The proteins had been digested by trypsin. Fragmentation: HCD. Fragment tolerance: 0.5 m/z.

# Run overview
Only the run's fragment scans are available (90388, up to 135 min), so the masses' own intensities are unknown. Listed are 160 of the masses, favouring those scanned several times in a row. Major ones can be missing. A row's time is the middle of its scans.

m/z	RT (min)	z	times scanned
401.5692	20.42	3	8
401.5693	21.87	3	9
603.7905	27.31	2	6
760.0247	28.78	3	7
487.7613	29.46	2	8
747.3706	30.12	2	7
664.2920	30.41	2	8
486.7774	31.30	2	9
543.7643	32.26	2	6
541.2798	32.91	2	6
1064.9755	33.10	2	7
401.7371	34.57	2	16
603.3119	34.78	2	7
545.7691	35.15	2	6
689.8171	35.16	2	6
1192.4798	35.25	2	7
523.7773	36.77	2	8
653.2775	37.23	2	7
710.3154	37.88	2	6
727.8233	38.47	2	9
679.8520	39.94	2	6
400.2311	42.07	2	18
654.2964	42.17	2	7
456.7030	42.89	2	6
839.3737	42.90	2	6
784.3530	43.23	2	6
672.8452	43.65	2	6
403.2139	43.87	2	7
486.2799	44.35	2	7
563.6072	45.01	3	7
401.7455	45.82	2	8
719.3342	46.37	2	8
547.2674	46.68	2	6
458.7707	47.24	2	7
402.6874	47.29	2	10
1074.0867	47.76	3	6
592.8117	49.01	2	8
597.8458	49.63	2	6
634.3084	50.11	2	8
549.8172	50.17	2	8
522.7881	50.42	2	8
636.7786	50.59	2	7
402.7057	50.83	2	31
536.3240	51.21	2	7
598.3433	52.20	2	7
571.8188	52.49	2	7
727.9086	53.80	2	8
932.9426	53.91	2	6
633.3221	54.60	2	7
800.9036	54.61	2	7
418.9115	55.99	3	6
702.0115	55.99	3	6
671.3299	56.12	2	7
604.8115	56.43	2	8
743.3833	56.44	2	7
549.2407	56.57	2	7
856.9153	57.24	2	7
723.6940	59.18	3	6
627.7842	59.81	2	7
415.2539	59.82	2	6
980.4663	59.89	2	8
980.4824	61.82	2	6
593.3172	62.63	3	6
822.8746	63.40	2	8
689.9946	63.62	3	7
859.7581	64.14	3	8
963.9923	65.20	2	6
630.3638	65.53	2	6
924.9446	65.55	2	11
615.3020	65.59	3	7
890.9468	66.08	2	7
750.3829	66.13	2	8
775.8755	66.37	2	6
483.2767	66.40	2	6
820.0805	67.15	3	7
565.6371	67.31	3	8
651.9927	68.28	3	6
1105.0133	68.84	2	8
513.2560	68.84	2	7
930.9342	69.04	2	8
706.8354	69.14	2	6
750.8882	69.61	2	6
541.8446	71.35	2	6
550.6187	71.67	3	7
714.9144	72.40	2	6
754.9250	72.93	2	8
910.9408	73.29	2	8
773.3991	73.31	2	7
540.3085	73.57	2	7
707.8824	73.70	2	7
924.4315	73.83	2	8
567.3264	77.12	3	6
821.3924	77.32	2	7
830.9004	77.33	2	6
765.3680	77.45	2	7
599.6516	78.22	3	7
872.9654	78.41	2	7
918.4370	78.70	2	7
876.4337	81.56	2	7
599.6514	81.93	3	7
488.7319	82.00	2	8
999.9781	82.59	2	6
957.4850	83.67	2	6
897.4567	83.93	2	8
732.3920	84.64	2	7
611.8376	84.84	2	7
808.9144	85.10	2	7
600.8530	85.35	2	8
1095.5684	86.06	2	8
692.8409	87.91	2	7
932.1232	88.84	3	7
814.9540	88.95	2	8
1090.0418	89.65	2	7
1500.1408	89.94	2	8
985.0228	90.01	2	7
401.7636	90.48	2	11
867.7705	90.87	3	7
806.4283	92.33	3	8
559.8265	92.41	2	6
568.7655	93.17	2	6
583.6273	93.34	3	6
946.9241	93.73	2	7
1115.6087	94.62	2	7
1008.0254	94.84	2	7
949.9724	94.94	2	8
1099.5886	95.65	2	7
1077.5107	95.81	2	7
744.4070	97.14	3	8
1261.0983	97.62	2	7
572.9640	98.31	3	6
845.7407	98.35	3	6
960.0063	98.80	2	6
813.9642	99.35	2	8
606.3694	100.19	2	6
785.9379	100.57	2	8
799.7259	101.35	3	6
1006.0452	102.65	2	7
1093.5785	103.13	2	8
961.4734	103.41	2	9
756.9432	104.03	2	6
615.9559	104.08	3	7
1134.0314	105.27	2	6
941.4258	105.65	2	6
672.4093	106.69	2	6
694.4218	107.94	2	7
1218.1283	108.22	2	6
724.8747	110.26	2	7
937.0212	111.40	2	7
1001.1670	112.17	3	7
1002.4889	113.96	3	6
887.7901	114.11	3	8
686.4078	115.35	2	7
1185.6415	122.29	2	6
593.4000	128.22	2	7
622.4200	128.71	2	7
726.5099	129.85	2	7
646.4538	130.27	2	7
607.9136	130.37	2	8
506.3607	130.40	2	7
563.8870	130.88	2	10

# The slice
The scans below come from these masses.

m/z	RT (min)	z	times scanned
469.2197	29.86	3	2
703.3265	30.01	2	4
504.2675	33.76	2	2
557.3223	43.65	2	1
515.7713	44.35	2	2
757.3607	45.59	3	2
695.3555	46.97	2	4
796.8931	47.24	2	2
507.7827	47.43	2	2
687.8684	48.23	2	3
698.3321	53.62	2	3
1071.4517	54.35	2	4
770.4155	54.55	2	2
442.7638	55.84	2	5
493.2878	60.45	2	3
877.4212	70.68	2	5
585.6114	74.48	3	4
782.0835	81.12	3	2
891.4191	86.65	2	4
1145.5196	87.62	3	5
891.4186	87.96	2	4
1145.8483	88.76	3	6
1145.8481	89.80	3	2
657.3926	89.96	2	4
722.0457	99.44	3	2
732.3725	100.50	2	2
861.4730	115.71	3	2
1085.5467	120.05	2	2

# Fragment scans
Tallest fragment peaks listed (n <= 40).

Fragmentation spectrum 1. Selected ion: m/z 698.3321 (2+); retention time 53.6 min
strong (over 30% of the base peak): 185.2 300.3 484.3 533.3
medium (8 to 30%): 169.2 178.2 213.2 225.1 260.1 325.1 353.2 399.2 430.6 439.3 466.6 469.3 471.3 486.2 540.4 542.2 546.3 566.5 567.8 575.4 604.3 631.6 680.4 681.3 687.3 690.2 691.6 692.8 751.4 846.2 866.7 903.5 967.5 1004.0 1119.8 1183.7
Identified fragments: a2 (185.2), b2 (213.2), b3 (300.3), y8²⁺ (484.3), y4 (533.3), y5 (604.3), y6 (751.4), y8 (967.5), y10 (1183.7)
Best candidate: VLSETDFAPNM(+15.99)R
Probability correct: 99%
Close rivals: none close

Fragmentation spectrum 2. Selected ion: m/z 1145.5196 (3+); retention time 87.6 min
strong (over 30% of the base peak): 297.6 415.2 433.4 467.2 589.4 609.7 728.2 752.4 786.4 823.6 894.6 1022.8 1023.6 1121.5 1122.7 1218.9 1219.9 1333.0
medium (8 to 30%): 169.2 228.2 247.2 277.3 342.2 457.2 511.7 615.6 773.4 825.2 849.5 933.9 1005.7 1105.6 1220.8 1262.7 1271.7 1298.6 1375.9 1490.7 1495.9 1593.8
Identified fragments: y4 (433.4), y6 (589.4), y7 (752.4), b7 (786.4), y8 (823.6), y9 (894.6), y11-NH3 (1005.7), y11 (1022.8), y11 M+1 (1023.6), y12 (1121.5), y13 (1218.9), y13 M+1 (1219.9), b11 (1262.7), y14 (1333.0), b12 (1375.9), y15 (1495.9)
Best candidate: LSELNNDAQYNLNDTSM(+15.99)YNPVGAAAYGVNGDK
Probability correct: 90%
Close rivals: none close

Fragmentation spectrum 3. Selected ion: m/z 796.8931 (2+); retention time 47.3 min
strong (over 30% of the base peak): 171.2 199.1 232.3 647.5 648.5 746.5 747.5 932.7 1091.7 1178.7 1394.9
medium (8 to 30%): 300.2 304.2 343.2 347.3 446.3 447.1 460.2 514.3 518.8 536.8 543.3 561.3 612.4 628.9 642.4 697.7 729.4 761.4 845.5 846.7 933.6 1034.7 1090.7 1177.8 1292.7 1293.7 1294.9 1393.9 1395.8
Identified fragments: a2 (171.2), b2 (199.1), y2 (232.3), y3 (347.3), y4 (446.3), y5 (561.3), b7-H2O (642.4), y13²⁺ (647.5), y6 (648.5), y9 (933.6), y10 (1034.7), y11 (1091.7), y12 (1178.7), y13 (1293.7), y13 M+1 (1294.9), y14 (1394.9), y14 M+1 (1395.8)
Best candidate: VVTDSGTSVVSDVN(+0.98)GR
Probability correct: 99%
Close rivals: none close

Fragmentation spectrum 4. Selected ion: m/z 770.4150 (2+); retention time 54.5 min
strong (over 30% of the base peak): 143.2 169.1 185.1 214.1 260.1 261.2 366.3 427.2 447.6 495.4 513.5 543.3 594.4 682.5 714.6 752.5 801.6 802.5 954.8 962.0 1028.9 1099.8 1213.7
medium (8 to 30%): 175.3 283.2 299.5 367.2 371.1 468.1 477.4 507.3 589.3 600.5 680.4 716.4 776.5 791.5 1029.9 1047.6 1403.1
Identified fragments: b2 (143.2), y1 (175.3), b3 (214.1), a4 (299.5), b6-NH3 or y4-H2O (495.4), y4 (513.5), y5 (600.5), y6 (714.6), y7 (801.6), y9 (1028.9), y9 M+1 (1029.9), y10 (1099.8), y11 (1213.7)
Best candidate: AAALNANLSNSPQLR
Probability correct: 99%
Close rivals: none close

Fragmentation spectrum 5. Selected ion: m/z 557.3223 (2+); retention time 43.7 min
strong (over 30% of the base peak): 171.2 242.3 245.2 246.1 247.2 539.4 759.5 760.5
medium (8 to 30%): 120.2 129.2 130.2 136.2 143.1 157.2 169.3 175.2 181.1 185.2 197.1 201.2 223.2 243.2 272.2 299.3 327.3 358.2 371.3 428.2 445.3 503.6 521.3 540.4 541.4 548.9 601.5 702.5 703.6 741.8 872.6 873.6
Identified fragments: a2 (143.1), y1-H2O (157.2), b2 (171.2), y1 (175.2), b3 (242.3), y2 (246.1), a4 (327.3), y4 (445.3), y6 (601.5), y7 (702.5), y7 M+1 (703.6), y8 (759.5), y8 M+1 (760.5), y9 (872.6)
Best candidate: LGALGTGVAQAR
Probability correct: 99%
Close rivals: none close

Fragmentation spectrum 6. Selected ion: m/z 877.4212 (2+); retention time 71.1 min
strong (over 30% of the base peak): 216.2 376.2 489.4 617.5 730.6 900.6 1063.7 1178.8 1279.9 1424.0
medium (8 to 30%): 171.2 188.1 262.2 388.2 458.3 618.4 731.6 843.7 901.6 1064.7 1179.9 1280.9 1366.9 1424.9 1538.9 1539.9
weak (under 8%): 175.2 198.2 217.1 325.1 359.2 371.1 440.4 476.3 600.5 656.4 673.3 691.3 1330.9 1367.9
Identified fragments: y1 (175.2), a2 (188.1), b2-H2O (198.2), b2 (216.2), y2 (262.2), y3-NH3 (359.2), b4-NH3 (371.1), y3 (376.2), b4 (388.2), b5-NH3 (458.3), y4 (489.4), y5-NH3 (600.5), y5 (617.5), y5 M+1 (618.4), b7-H2O (673.3), b7 (691.3), y6 (730.6), y6 M+1 (731.6), y7 (843.7), y8 (900.6), y8 M+1 (901.6), y9 (1063.7), y9 M+1 (1064.7), y10 (1178.8), y10 M+1 (1179.9), y11 (1279.9), y11 M+1 (1280.9), y12 (1366.9), y12 M+1 (1367.9), y13 (1424.0), y13 M+1 (1424.9), y14 (1538.9), y14 M+1 (1539.9)
Best candidate: NTDGSTDYGILQINSR
Probability correct: 99%
Close rivals: none close

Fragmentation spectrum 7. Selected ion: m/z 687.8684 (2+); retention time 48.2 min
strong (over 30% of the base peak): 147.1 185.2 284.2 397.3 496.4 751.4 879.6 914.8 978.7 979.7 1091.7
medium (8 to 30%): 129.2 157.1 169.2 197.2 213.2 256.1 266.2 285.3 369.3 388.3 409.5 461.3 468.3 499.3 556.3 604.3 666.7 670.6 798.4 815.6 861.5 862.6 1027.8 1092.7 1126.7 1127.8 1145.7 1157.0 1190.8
Identified fragments: y1-H2O (129.2), y1 (147.1), a2 (157.1), b2 (185.2), a3 (256.1), b3-H2O (266.2), b3 (284.2), a4 (369.3), y4 (388.3), b4 (397.3), a5 (468.3), b5 (496.4), y5-H2O (499.3), y6 (604.3), y7 (751.4), y8-H2O (861.5), y8 (879.6), y9 (978.7), y9 M+1 (979.7), y10 (1091.7), y10 M+1 (1092.7), y11 (1190.8)
Best candidate: SPVIVQM(+15.99)SEGAIK
Probability correct: 99%
Close rivals: none close

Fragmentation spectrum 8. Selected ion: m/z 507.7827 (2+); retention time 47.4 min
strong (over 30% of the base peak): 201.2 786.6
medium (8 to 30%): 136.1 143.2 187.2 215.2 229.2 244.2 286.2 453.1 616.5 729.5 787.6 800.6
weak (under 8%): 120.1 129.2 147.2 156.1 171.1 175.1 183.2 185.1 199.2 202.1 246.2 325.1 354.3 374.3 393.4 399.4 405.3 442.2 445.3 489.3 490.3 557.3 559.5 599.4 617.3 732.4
Identified fragments: y1-H2O (129.2), y1 (147.2), a2 (201.2), b2 (229.2), y2 (246.2), b3 (286.2), y4 (374.3), b4 (399.4), y5 (445.3), y6 (559.5), y7-NH3 (599.4), y7 (616.5), y7 M+1 (617.3), y8 (729.5), y9 (786.6), y9 M+1 (787.6)
Best candidate: DIGLGNAGAVK
Probability correct: 99%
Close rivals: none close

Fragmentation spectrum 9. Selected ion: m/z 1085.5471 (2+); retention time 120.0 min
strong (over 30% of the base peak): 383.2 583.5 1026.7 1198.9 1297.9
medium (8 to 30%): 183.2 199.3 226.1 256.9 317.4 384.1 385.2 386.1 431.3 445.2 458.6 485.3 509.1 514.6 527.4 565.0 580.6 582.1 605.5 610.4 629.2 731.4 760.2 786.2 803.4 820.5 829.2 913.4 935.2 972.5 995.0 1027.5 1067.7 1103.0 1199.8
Identified fragments: y3 (317.4), b4 (431.3), y5-H2O (527.4), b6-H2O (629.2), b7 (760.2), y18²⁺ (935.2), b9 (972.5), y10 (1026.7), y10 M+1 (1027.5), y12 (1198.9), y12 M+1 (1199.8), y13 (1297.9)
Best candidate: DGEESELLVGDPITGLLDAAR
Probability correct: 90%
Close rivals: none close

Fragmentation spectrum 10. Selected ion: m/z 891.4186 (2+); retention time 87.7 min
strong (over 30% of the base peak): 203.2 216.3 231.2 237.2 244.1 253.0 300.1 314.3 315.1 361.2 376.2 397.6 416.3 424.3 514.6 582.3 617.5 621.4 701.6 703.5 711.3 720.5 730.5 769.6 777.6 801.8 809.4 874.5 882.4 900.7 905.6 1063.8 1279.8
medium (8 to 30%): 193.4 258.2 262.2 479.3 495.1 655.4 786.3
Compared with scan 6, this peptide measures about 27.99 Da heavier. Shared peaks include scan 6's y2, y3, y5, y6, y8, y9 and y11. Shifted by that mass: that scan's b2 to 244.1, b4 to 416.3.
Identified fragments: a2 (216.3), b2 (244.1), y2 (262.2), y3 (376.2), b4 (416.3), y5 (617.5), y6 (730.5), y8 (900.7), y9 (1063.8), y11 (1279.8)
Best candidate: (+27.99)-NTDGSTDYGILQINSR
Probability correct: 80%
Close rivals: none close

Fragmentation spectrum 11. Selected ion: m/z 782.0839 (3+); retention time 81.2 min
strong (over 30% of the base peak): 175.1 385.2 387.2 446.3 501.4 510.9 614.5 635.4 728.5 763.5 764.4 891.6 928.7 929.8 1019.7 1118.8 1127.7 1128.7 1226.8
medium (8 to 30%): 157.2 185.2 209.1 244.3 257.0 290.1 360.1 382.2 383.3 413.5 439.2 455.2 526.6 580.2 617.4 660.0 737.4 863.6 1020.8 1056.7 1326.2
Identified fragments: y1-H2O (157.2), y1 (175.1), a2 (209.1), y2 (290.1), b7²⁺ (382.2), y3 (387.2), b8²⁺ (446.3), y4 (501.4), y5 (614.5), b6-H2O (617.4), b6 (635.4), b14-H2O²⁺ (728.5), b14²⁺ (737.4), b7 (763.5), a8 (863.6), b8 (891.6), y9 (928.7), y9 M+1 (929.8), b9 (1019.7), b9 M+1 (1020.8), y10 (1056.7), b10 (1118.8), y11 (1127.7), y12 (1226.8)
Best candidate: HVDGLLQQQVVAQGGSLINPDR
Probability correct: 99%
Close rivals: none close

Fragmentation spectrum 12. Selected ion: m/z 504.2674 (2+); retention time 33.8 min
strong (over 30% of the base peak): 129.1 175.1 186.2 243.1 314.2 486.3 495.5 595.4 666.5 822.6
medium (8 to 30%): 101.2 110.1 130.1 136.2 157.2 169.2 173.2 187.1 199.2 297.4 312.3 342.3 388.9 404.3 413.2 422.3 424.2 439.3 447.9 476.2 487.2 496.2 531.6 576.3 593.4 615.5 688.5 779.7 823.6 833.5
Identified fragments: imm Y (136.2), y1-H2O (157.2), b2-NH3 (169.2), y1 (175.1), b2 (186.2), b3 (243.1), a4 (314.2), b4 (342.3), b5 (413.2), y3-NH3 (422.3), y3 (439.3), y9²⁺ (476.2), precursor-H2O²⁺ (495.5), y5 (595.4), y6 (666.5), y8 (822.6), y8 M+1 (823.6), b9 (833.5)
Best candidate: GQGVAGVYTR
Probability correct: 99%
Close rivals: none close

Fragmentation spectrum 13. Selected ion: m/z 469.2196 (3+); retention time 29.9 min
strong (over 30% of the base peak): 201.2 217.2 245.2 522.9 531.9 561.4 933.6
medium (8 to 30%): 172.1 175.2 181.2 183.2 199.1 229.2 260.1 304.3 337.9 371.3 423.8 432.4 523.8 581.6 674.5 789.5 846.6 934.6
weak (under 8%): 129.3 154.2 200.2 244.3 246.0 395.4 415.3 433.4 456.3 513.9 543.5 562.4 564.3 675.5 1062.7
Identified fragments: y1 (175.2), a2 (217.2), b2 (245.2), y2 (304.3), y5²⁺ (337.9), y6²⁺ (395.4), y3 (432.4), y3 M+1 (433.4), b4-NH3 (456.3), y9-H2O²⁺ (522.9), y9²⁺ (531.9), y4 (561.4), y4 M+1 (562.4), y10²⁺ (581.6), y5 (674.5), y5 M+1 (675.5), y6 (789.5), y7 (846.6), y8 (933.6), y8 M+1 (934.6), y9 (1062.7)
Best candidate: DEVESGDIEKER
Probability correct: 99%
Close rivals: none close

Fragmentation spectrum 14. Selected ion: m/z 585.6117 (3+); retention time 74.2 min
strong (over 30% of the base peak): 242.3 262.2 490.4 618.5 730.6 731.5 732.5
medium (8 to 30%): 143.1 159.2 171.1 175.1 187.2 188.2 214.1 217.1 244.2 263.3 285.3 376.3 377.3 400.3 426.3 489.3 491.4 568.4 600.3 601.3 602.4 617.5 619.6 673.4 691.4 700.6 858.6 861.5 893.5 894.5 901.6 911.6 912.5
Against scan 6, this peptide measures about 0.99 Da heavier. Shared peaks include that scan's b7, y1 and y2.
Identified fragments: y1 (175.1), y2-H2O (244.2), y2 (262.2), y3 (377.3), y4 (490.4), y4 M+1 (491.4), y5 (618.5), y5 M+1 (619.6), b7-H2O (673.4), b7 (691.4), y6 (731.5), y6 M+1 (732.5), y8 (901.6)
Best candidate: NTDGSTDYGILQIN(+0.98)SR
Probability correct: 90%
Close rivals: NTDGSTDYGILQ(+0.98)INSR (5%)
Too few site-determining ions to place the modification firmly.

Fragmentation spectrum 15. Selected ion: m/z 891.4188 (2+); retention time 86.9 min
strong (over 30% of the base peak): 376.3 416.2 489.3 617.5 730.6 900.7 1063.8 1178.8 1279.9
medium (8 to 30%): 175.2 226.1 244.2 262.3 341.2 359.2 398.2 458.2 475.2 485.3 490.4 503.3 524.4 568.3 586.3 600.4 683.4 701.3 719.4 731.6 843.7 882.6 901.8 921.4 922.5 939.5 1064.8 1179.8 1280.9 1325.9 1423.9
Compared with scan 6, this peptide measures about 28.00 Da heavier. Shared peaks include scan 6's y5, y6, y7, y8, y9, y10, y11 and y13. Shifted by that mass: scan 6's b2 to 244.2, b4 to 416.2, b7 to 719.4.
Identified fragments: y1 (175.2), b2-H2O (226.1), b2 (244.2), y2 (262.3), b3-H2O (341.2), b3 (359.2), y3 (376.3), b4-H2O (398.2), b4 (416.2), a5 (475.2), b5-H2O (485.3), y4 (489.3), y4 M+1 (490.4), b5 (503.3), b6-H2O (586.3), y5-NH3 (600.4), y5 (617.5), b7-H2O (701.3), b7 (719.4), y6 (730.6), y6 M+1 (731.6), y7 (843.7), y8 (900.7), y8 M+1 (901.8), b9-H2O (921.4), b9 (939.5), y9 (1063.8), y9 M+1 (1064.8), y10 (1178.8), y10 M+1 (1179.8), y11 (1279.9), y11 M+1 (1280.9), y13 (1423.9)
Best candidate: (+27.99)-NTDGSTDYGILQINSR
Probability correct: 90%
Close rivals: none close

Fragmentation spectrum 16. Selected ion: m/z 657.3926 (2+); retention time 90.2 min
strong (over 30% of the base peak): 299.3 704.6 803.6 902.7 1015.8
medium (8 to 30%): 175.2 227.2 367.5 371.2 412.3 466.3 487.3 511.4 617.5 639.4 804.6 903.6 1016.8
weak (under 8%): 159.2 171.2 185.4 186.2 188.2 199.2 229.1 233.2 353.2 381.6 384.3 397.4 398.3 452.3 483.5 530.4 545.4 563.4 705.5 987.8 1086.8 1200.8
Identified fragments: b2 (171.2), y1 (175.2), b3 (299.3), a4 (384.3), b4 (412.3), a5 (483.5), b5 (511.4), y4 (530.4), y10-H2O²⁺ (563.4), y5 (617.5), y6 (704.6), y6 M+1 (705.5), y7 (803.6), y7 M+1 (804.6), y8 (902.7), y8 M+1 (903.6), y9 (1015.8), y9 M+1 (1016.8), y11 (1200.8)
Best candidate: LGQLVVSSLLER
Probability correct: 99%
Close rivals: none close

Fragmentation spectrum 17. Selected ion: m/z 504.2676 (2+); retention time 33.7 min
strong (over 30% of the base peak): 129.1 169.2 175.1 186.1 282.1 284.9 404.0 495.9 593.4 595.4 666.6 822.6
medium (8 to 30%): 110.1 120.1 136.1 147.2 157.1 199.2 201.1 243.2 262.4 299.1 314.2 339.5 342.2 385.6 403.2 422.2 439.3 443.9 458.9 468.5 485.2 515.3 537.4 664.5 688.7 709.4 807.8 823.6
The same precursor as scan 12 and at about the same time. Recurring here: scan 12's b2, b3, b4, y1, y3, y5, y6 and y8.
Identified fragments: imm Y (136.1), y1-H2O (157.1), b2-NH3 (169.2), y1 (175.1), b2 (186.1), b3 (243.2), a4 (314.2), b4 (342.2), y3-NH3 (422.2), y3 (439.3), y5 (595.4), y6 (666.6), y8 (822.6), y8 M+1 (823.6)
Best candidate: GQGVAGVYTR
Probability correct: 99%
Close rivals: none close

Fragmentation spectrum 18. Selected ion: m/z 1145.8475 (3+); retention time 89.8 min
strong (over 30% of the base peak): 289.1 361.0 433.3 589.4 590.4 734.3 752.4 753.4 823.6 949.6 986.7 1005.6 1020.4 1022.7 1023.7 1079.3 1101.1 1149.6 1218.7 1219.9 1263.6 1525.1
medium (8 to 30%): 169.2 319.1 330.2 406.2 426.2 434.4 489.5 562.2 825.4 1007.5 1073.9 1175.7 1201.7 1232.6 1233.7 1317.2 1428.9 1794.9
Identified fragments: y3 (319.1), b3 (330.2), y4 (433.3), y6 (589.4), y7 (752.4), y8 (823.6), b9 (986.7), y11-NH3 (1005.6), y11 (1022.7), b10 (1149.6), y13-NH3 (1201.7), y13 (1218.7), b11 (1263.6)
Best candidate: LSELNN(+0.98)DAQYNLNDTSM(+15.99)YNPVGAAAYGVNGDK
Probability correct: 35%
Close rivals: LSELN(+0.98)NDAQYNLNDTSM(+15.99)YNPVGAAAYGVNGDK (30%); LSELNNDAQ(+0.98)YNLNDTSM(+15.99)YNPVGAAAYGVNGDK (10%); LSELNNDAQYN(+0.98)LNDTSM(+15.99)YNPVGAAAYGVNGDK (10%)
Too few site-determining ions to place the modification firmly.

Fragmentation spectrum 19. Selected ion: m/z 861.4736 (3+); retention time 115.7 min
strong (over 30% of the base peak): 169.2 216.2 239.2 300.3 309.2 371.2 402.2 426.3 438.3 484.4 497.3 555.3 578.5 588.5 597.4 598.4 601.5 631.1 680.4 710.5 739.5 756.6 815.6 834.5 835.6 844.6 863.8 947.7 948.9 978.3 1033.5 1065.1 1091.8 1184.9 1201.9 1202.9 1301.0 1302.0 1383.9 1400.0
Identified fragments: b2 (216.2), b4 (402.2), y4 (426.3), y5 (497.3), y6-H2O (578.5), y11 (1201.9), y12 (1301.0), y13 (1400.0)
Best candidate: SQGEVQGGLVDIVVHNLQIVAPGPR
Probability correct: 90%
Close rivals: none close

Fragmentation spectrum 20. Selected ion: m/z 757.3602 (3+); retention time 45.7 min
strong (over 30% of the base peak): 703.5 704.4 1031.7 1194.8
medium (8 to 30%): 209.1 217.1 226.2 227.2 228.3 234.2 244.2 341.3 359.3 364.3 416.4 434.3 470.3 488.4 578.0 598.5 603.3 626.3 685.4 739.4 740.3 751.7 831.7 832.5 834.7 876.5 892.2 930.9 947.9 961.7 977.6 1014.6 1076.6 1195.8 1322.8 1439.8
Identified fragments: b2-H2O (226.2), y2 (234.2), b2 (244.2), b3-H2O (341.3), b3 (359.3), y4-H2O or y8²⁺ (416.4), y4 (434.3), b4-H2O (470.3), b4 (488.4), b5 (603.3), y7-H2O (685.4), y7 (703.5), precursor-H2O³⁺ (751.7), y8 (831.7), y16²⁺ (834.7), b8 (876.5), y17²⁺ (892.2), b9 (977.6), y10 (1031.7), b10 (1076.6), y11 (1194.8), y11 M+1 (1195.8), b13 (1439.8)
Best candidate: DKDEDTGDTVYTVKPGDSLSK
Probability correct: 99%
Close rivals: none close

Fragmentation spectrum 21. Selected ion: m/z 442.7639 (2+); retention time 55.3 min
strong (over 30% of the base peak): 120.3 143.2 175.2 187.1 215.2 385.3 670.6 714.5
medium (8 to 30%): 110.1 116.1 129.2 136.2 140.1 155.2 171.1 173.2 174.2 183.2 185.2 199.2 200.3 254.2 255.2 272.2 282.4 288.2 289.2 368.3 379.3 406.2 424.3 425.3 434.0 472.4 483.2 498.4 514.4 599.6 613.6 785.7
Identified fragments: y1 (175.2), a2 (187.1), b2 (215.2), y2 (288.2), y3-NH3 (368.3), y3 (385.3), precursor-H2O²⁺ (434.0), y4 (498.4), y5 (599.6), y6 (670.6)
Best candidate: DVATLPLR
Probability correct: 99%
Close rivals: none close

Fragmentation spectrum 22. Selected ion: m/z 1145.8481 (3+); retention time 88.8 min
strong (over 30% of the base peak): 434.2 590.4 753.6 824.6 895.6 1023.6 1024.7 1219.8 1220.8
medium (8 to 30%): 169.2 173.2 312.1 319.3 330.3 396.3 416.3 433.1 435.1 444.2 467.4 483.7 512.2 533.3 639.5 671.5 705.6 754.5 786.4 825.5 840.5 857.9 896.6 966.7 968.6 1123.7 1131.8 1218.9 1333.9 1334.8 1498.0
Identified fragments: a2 (173.2), b3-H2O (312.1), y3 (319.3), b3 (330.3), y4-H2O (416.3), y4 (434.2), y4 M+1 (435.1), y5 (533.3), y6 (590.4), b6 (671.5), y7 (753.6), y7 M+1 (754.5), b7 (786.4), y8 (824.6), y8 M+1 (825.5), b8-NH3 (840.5), y9 (895.6), y9 M+1 (896.6), y10 (966.7), b9-NH3 (968.6), y11 (1023.6), y11 M+1 (1024.7), y13 (1219.8), y13 M+1 (1220.8)
Best candidate: LSELNNDAQYNLNDTSM(+15.99)YNPVGAAAYGVN(+0.98)GDK
Probability correct: 90%
Close rivals: none close

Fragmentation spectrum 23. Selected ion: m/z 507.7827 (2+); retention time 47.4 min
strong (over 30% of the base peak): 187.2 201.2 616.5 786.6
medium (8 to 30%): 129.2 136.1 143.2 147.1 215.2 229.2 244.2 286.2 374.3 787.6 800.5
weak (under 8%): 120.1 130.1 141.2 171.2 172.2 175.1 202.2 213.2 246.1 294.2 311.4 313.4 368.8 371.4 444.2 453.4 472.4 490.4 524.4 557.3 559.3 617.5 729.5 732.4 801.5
The same precursor as scan 8 and at about the same time. Recurring here: that scan's b3, y1, y2, y4, y6, y7, y8 and y9.
Identified fragments: y1-H2O (129.2), y1 (147.1), a2 (201.2), b2 (229.2), y2 (246.1), b3 (286.2), a4 (371.4), y4 (374.3), y6 (559.3), y7 (616.5), y7 M+1 (617.5), y8 (729.5), y9 (786.6), y9 M+1 (787.6)
Best candidate: DIGLGNAGAVK
Probability correct: 99%
Close rivals: none close

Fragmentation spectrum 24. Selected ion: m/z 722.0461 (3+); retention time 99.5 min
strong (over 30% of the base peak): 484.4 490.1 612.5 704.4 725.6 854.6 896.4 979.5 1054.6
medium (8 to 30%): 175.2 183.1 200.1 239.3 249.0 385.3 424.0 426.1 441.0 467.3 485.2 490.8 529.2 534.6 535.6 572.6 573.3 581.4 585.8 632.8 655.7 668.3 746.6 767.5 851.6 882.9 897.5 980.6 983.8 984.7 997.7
Identified fragments: y1 (175.2), y4-NH3 (467.3), y4 (484.4), y5 (612.5), y17³⁺ or b12²⁺ (655.7), b6 (668.3), y6 (725.6), b7 (767.5), y7 (854.6), b8 (896.4), b8 M+1 (897.5), b9-H2O (979.5), b9-H2O M+1 (980.6), y8 (983.8), y8 M+1 (984.7), b9 (997.7), y9 (1054.6)
Best candidate: LSNHDTVETLAEELQPVLR
Probability correct: 99%
Close rivals: none close

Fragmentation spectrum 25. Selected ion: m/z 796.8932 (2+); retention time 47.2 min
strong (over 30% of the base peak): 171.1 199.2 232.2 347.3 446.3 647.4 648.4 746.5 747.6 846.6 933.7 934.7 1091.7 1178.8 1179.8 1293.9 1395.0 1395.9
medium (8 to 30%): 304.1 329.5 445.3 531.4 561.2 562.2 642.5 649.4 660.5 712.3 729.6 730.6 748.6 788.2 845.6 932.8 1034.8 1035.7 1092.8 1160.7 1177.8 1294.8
The same precursor as scan 3 and at about the same time. The peaks in common include that scan's y6, y9, y10, y11, y12, y13, y13²⁺ and y14.
Identified fragments: a2 (171.1), b2 (199.2), y2 (232.2), y3-H2O (329.5), y3 (347.3), y4 (446.3), a6 (531.4), y5 (561.2), b7-H2O (642.5), y13²⁺ (647.4), y6 (648.4), y6 M+1 (649.4), b7 (660.5), b8-H2O or y7-H2O (729.6), y7 or b8 (747.6), precursor-H2O²⁺ (788.2), y8 (846.6), y9 (933.7), y9 M+1 (934.7), y10 (1034.8), y10 M+1 (1035.7), y11 (1091.7), y11 M+1 (1092.8), y12-H2O (1160.7), y12 (1178.8), y12 M+1 (1179.8), y13 (1293.9), y13 M+1 (1294.8), y14 (1395.0), y14 M+1 (1395.9)
Best candidate: VVTDSGTSVVSDVN(+0.98)GR
Probability correct: 98%
Close rivals: none close

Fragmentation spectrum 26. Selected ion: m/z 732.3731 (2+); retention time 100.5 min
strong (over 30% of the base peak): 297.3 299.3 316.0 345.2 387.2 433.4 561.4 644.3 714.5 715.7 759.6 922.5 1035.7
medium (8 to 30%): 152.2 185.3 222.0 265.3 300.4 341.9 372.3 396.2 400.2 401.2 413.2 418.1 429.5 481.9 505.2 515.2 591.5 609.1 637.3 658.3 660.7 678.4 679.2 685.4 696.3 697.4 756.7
Identified fragments: b2 (185.3), y3 (345.2), a4 (401.2), b4 (429.5), y6 (644.3), y7 (759.6), y8 (922.5), y9 (1035.7)
Best candidate: LADELYDALDGLR
Probability correct: 99%
Close rivals: none close

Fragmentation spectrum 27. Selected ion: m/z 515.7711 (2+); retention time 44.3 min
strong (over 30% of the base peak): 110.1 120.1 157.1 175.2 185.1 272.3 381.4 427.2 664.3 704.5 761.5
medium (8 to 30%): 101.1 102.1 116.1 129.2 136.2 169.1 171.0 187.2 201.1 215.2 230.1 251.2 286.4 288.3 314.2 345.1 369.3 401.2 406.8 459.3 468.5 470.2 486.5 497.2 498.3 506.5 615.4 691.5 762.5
Identified fragments: y1-H2O (157.1), b2 (171.0), y1 (175.2), y6²⁺ (381.4), y8²⁺ (459.3), y5 (664.3), y6 (761.5), y6 M+1 (762.5)
Best candidate: LGVPC(+57.02)EVTR
Probability correct: 98%
Close rivals: none close

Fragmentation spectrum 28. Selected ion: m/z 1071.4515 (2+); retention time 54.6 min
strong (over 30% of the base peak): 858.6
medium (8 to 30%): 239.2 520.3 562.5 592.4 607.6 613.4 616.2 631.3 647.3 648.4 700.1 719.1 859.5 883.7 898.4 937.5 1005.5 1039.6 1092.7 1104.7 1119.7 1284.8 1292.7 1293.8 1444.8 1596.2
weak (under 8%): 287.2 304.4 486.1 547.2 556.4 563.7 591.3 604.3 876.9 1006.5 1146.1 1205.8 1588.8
Identified fragments: y2-NH3 (287.2), y2 (304.4), y4 (520.3), b5 (547.2), y5 (591.3), b6-H2O (616.2), y6-NH3 (631.3), y12²⁺ (647.3), y6 (648.4), y8 (858.6), y8 M+1 (859.5), b9 (937.5), y9 (1005.5), y9 M+1 (1006.5), y10 (1104.7), b11-H2O (1119.7), y11 (1205.8), b12 (1284.8), y12 (1292.7), y12 M+1 (1293.8)
Best candidate: DVDC(+57.02)GSTDSTVM(+15.99)PLGATDER
Probability correct: 99%
Close rivals: none close

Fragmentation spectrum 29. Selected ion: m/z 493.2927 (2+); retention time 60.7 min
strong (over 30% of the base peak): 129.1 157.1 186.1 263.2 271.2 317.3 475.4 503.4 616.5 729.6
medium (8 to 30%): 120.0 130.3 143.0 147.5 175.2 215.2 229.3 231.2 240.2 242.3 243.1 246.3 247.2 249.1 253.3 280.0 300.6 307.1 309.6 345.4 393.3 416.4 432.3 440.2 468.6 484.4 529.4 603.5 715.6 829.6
Identified fragments: y1-H2O (157.1), y1 (175.2), b2-NH3 (240.2), y3 (345.4), y4 (416.4), b4-NH3 (440.2), precursor-H2O²⁺ (484.4), y5 (529.4), y7 (729.6)
Best candidate: QQSLLAGLR
Probability correct: 85%
Close rivals: none close

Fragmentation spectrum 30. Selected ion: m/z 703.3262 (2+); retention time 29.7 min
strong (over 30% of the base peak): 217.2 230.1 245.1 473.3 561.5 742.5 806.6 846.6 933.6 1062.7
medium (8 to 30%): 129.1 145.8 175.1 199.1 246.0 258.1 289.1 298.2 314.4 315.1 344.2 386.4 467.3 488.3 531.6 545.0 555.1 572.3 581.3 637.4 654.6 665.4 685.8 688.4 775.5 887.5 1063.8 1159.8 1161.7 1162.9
The same neutral mass as scan 13, at another charge and at about the same time. Recurring here: that scan's b2, y1, y4, y7, y8 and y9.
Identified fragments: y1 (175.1), a2 (217.2), b2 (245.1), b3 (344.2), y6-H2O²⁺ (386.4), y8²⁺ (467.3), b4 (473.3), y4 (561.5), y7 (846.6), y8 (933.6), y9 (1062.7), y9 M+1 (1063.8), y10 (1161.7)
Best candidate: DEVESGDIEKER
Probability correct: 99%
Close rivals: none close

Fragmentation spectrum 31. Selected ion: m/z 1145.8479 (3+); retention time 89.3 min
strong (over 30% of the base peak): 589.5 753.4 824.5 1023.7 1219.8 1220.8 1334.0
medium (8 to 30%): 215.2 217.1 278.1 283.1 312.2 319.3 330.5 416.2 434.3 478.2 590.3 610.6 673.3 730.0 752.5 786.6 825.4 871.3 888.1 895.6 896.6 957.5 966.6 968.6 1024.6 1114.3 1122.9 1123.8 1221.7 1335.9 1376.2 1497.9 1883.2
Same precursor as scan 22. The peaks in common include scan 22's y3, y4, y7, y8, y9, y10, y11 and y13.
Identified fragments: b3-H2O (312.2), y3 (319.3), b3 (330.5), y4-H2O (416.2), y4 (434.3), y13²⁺ (610.6), y7 (753.4), b7 (786.6), y8 (824.5), b16-H2O²⁺ (888.1), y9 (895.6), a9 (957.5), y10 (966.6), b9-NH3 (968.6), y11 (1023.7), y11 M+1 (1024.6), y12 (1122.9), y12 M+1 (1123.8), y13 (1219.8), y13 M+1 (1220.8), y14 (1334.0)
Best candidate: LSELNNDAQYNLNDTSM(+15.99)YNPVGAAAYGVN(+0.98)GDK
Probability correct: 90%
Close rivals: none close

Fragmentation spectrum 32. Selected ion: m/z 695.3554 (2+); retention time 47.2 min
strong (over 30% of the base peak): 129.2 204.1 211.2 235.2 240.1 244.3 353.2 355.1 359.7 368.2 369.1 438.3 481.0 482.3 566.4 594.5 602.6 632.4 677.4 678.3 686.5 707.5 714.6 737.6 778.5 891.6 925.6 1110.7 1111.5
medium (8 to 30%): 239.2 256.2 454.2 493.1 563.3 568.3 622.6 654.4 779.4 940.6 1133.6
Identified fragments: y1-H2O (129.2), b2-H2O (239.2), b3-H2O (368.2), b3-NH3 (369.1), b4-NH3 (482.3), b5-H2O (594.5), y11-H2O²⁺ (622.6), precursor-H2O²⁺ (686.5), y6 (707.5), y7 (778.5), y7 M+1 (779.4), y8 (891.6), y10 (1133.6)
Best candidate: QQELLAAM(+15.99)DQVK
Probability correct: 90%
Close rivals: none close

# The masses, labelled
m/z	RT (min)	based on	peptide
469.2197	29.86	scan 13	DEVESGDIEKER
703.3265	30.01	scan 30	DEVESGDIEKER
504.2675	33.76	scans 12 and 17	GQGVAGVYTR
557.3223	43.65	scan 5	LGALGTGVAQAR
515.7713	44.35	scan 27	LGVPC(+57.02)EVTR
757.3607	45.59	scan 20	DKDEDTGDTVYTVKPGDSLSK
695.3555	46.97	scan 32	QQELLAAM(+15.99)DQVK
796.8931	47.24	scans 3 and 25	VVTDSGTSVVSDVN(+0.98)GR
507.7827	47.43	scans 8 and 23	DIGLGNAGAVK
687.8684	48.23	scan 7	SPVIVQM(+15.99)SEGAIK
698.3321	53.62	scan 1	VLSETDFAPNM(+15.99)R
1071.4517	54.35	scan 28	DVDC(+57.02)GSTDSTVM(+15.99)PLGATDER
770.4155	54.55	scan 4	AAALNANLSNSPQLR
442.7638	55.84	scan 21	DVATLPLR
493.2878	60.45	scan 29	QQSLLAGLR
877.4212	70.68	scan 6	NTDGSTDYGILQINSR
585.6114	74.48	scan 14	NTDGSTDYGILQIN(+0.98)SR (site uncertain)
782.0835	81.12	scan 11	HVDGLLQQQVVAQGGSLINPDR
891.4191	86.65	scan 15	(+27.99)-NTDGSTDYGILQINSR
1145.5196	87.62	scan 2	LSELNNDAQYNLNDTSM(+15.99)YNPVGAAAYGVNGDK
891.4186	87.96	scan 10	(+27.99)-NTDGSTDYGILQINSR (uncertain)
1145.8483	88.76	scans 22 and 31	LSELNNDAQYNLNDTSM(+15.99)YNPVGAAAYGVN(+0.98)GDK
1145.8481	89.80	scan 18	LSELNN(+0.98)DAQYNLNDTSM(+15.99)YNPVGAAAYGVNGDK (site uncertain)
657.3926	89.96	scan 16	LGQLVVSSLLER
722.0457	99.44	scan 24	LSNHDTVETLAEELQPVLR
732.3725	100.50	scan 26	LADELYDALDGLR
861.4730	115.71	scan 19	SQGEVQGGLVDIVVHNLQIVAPGPR
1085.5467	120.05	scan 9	DGEESELLVGDPITGLLDAAR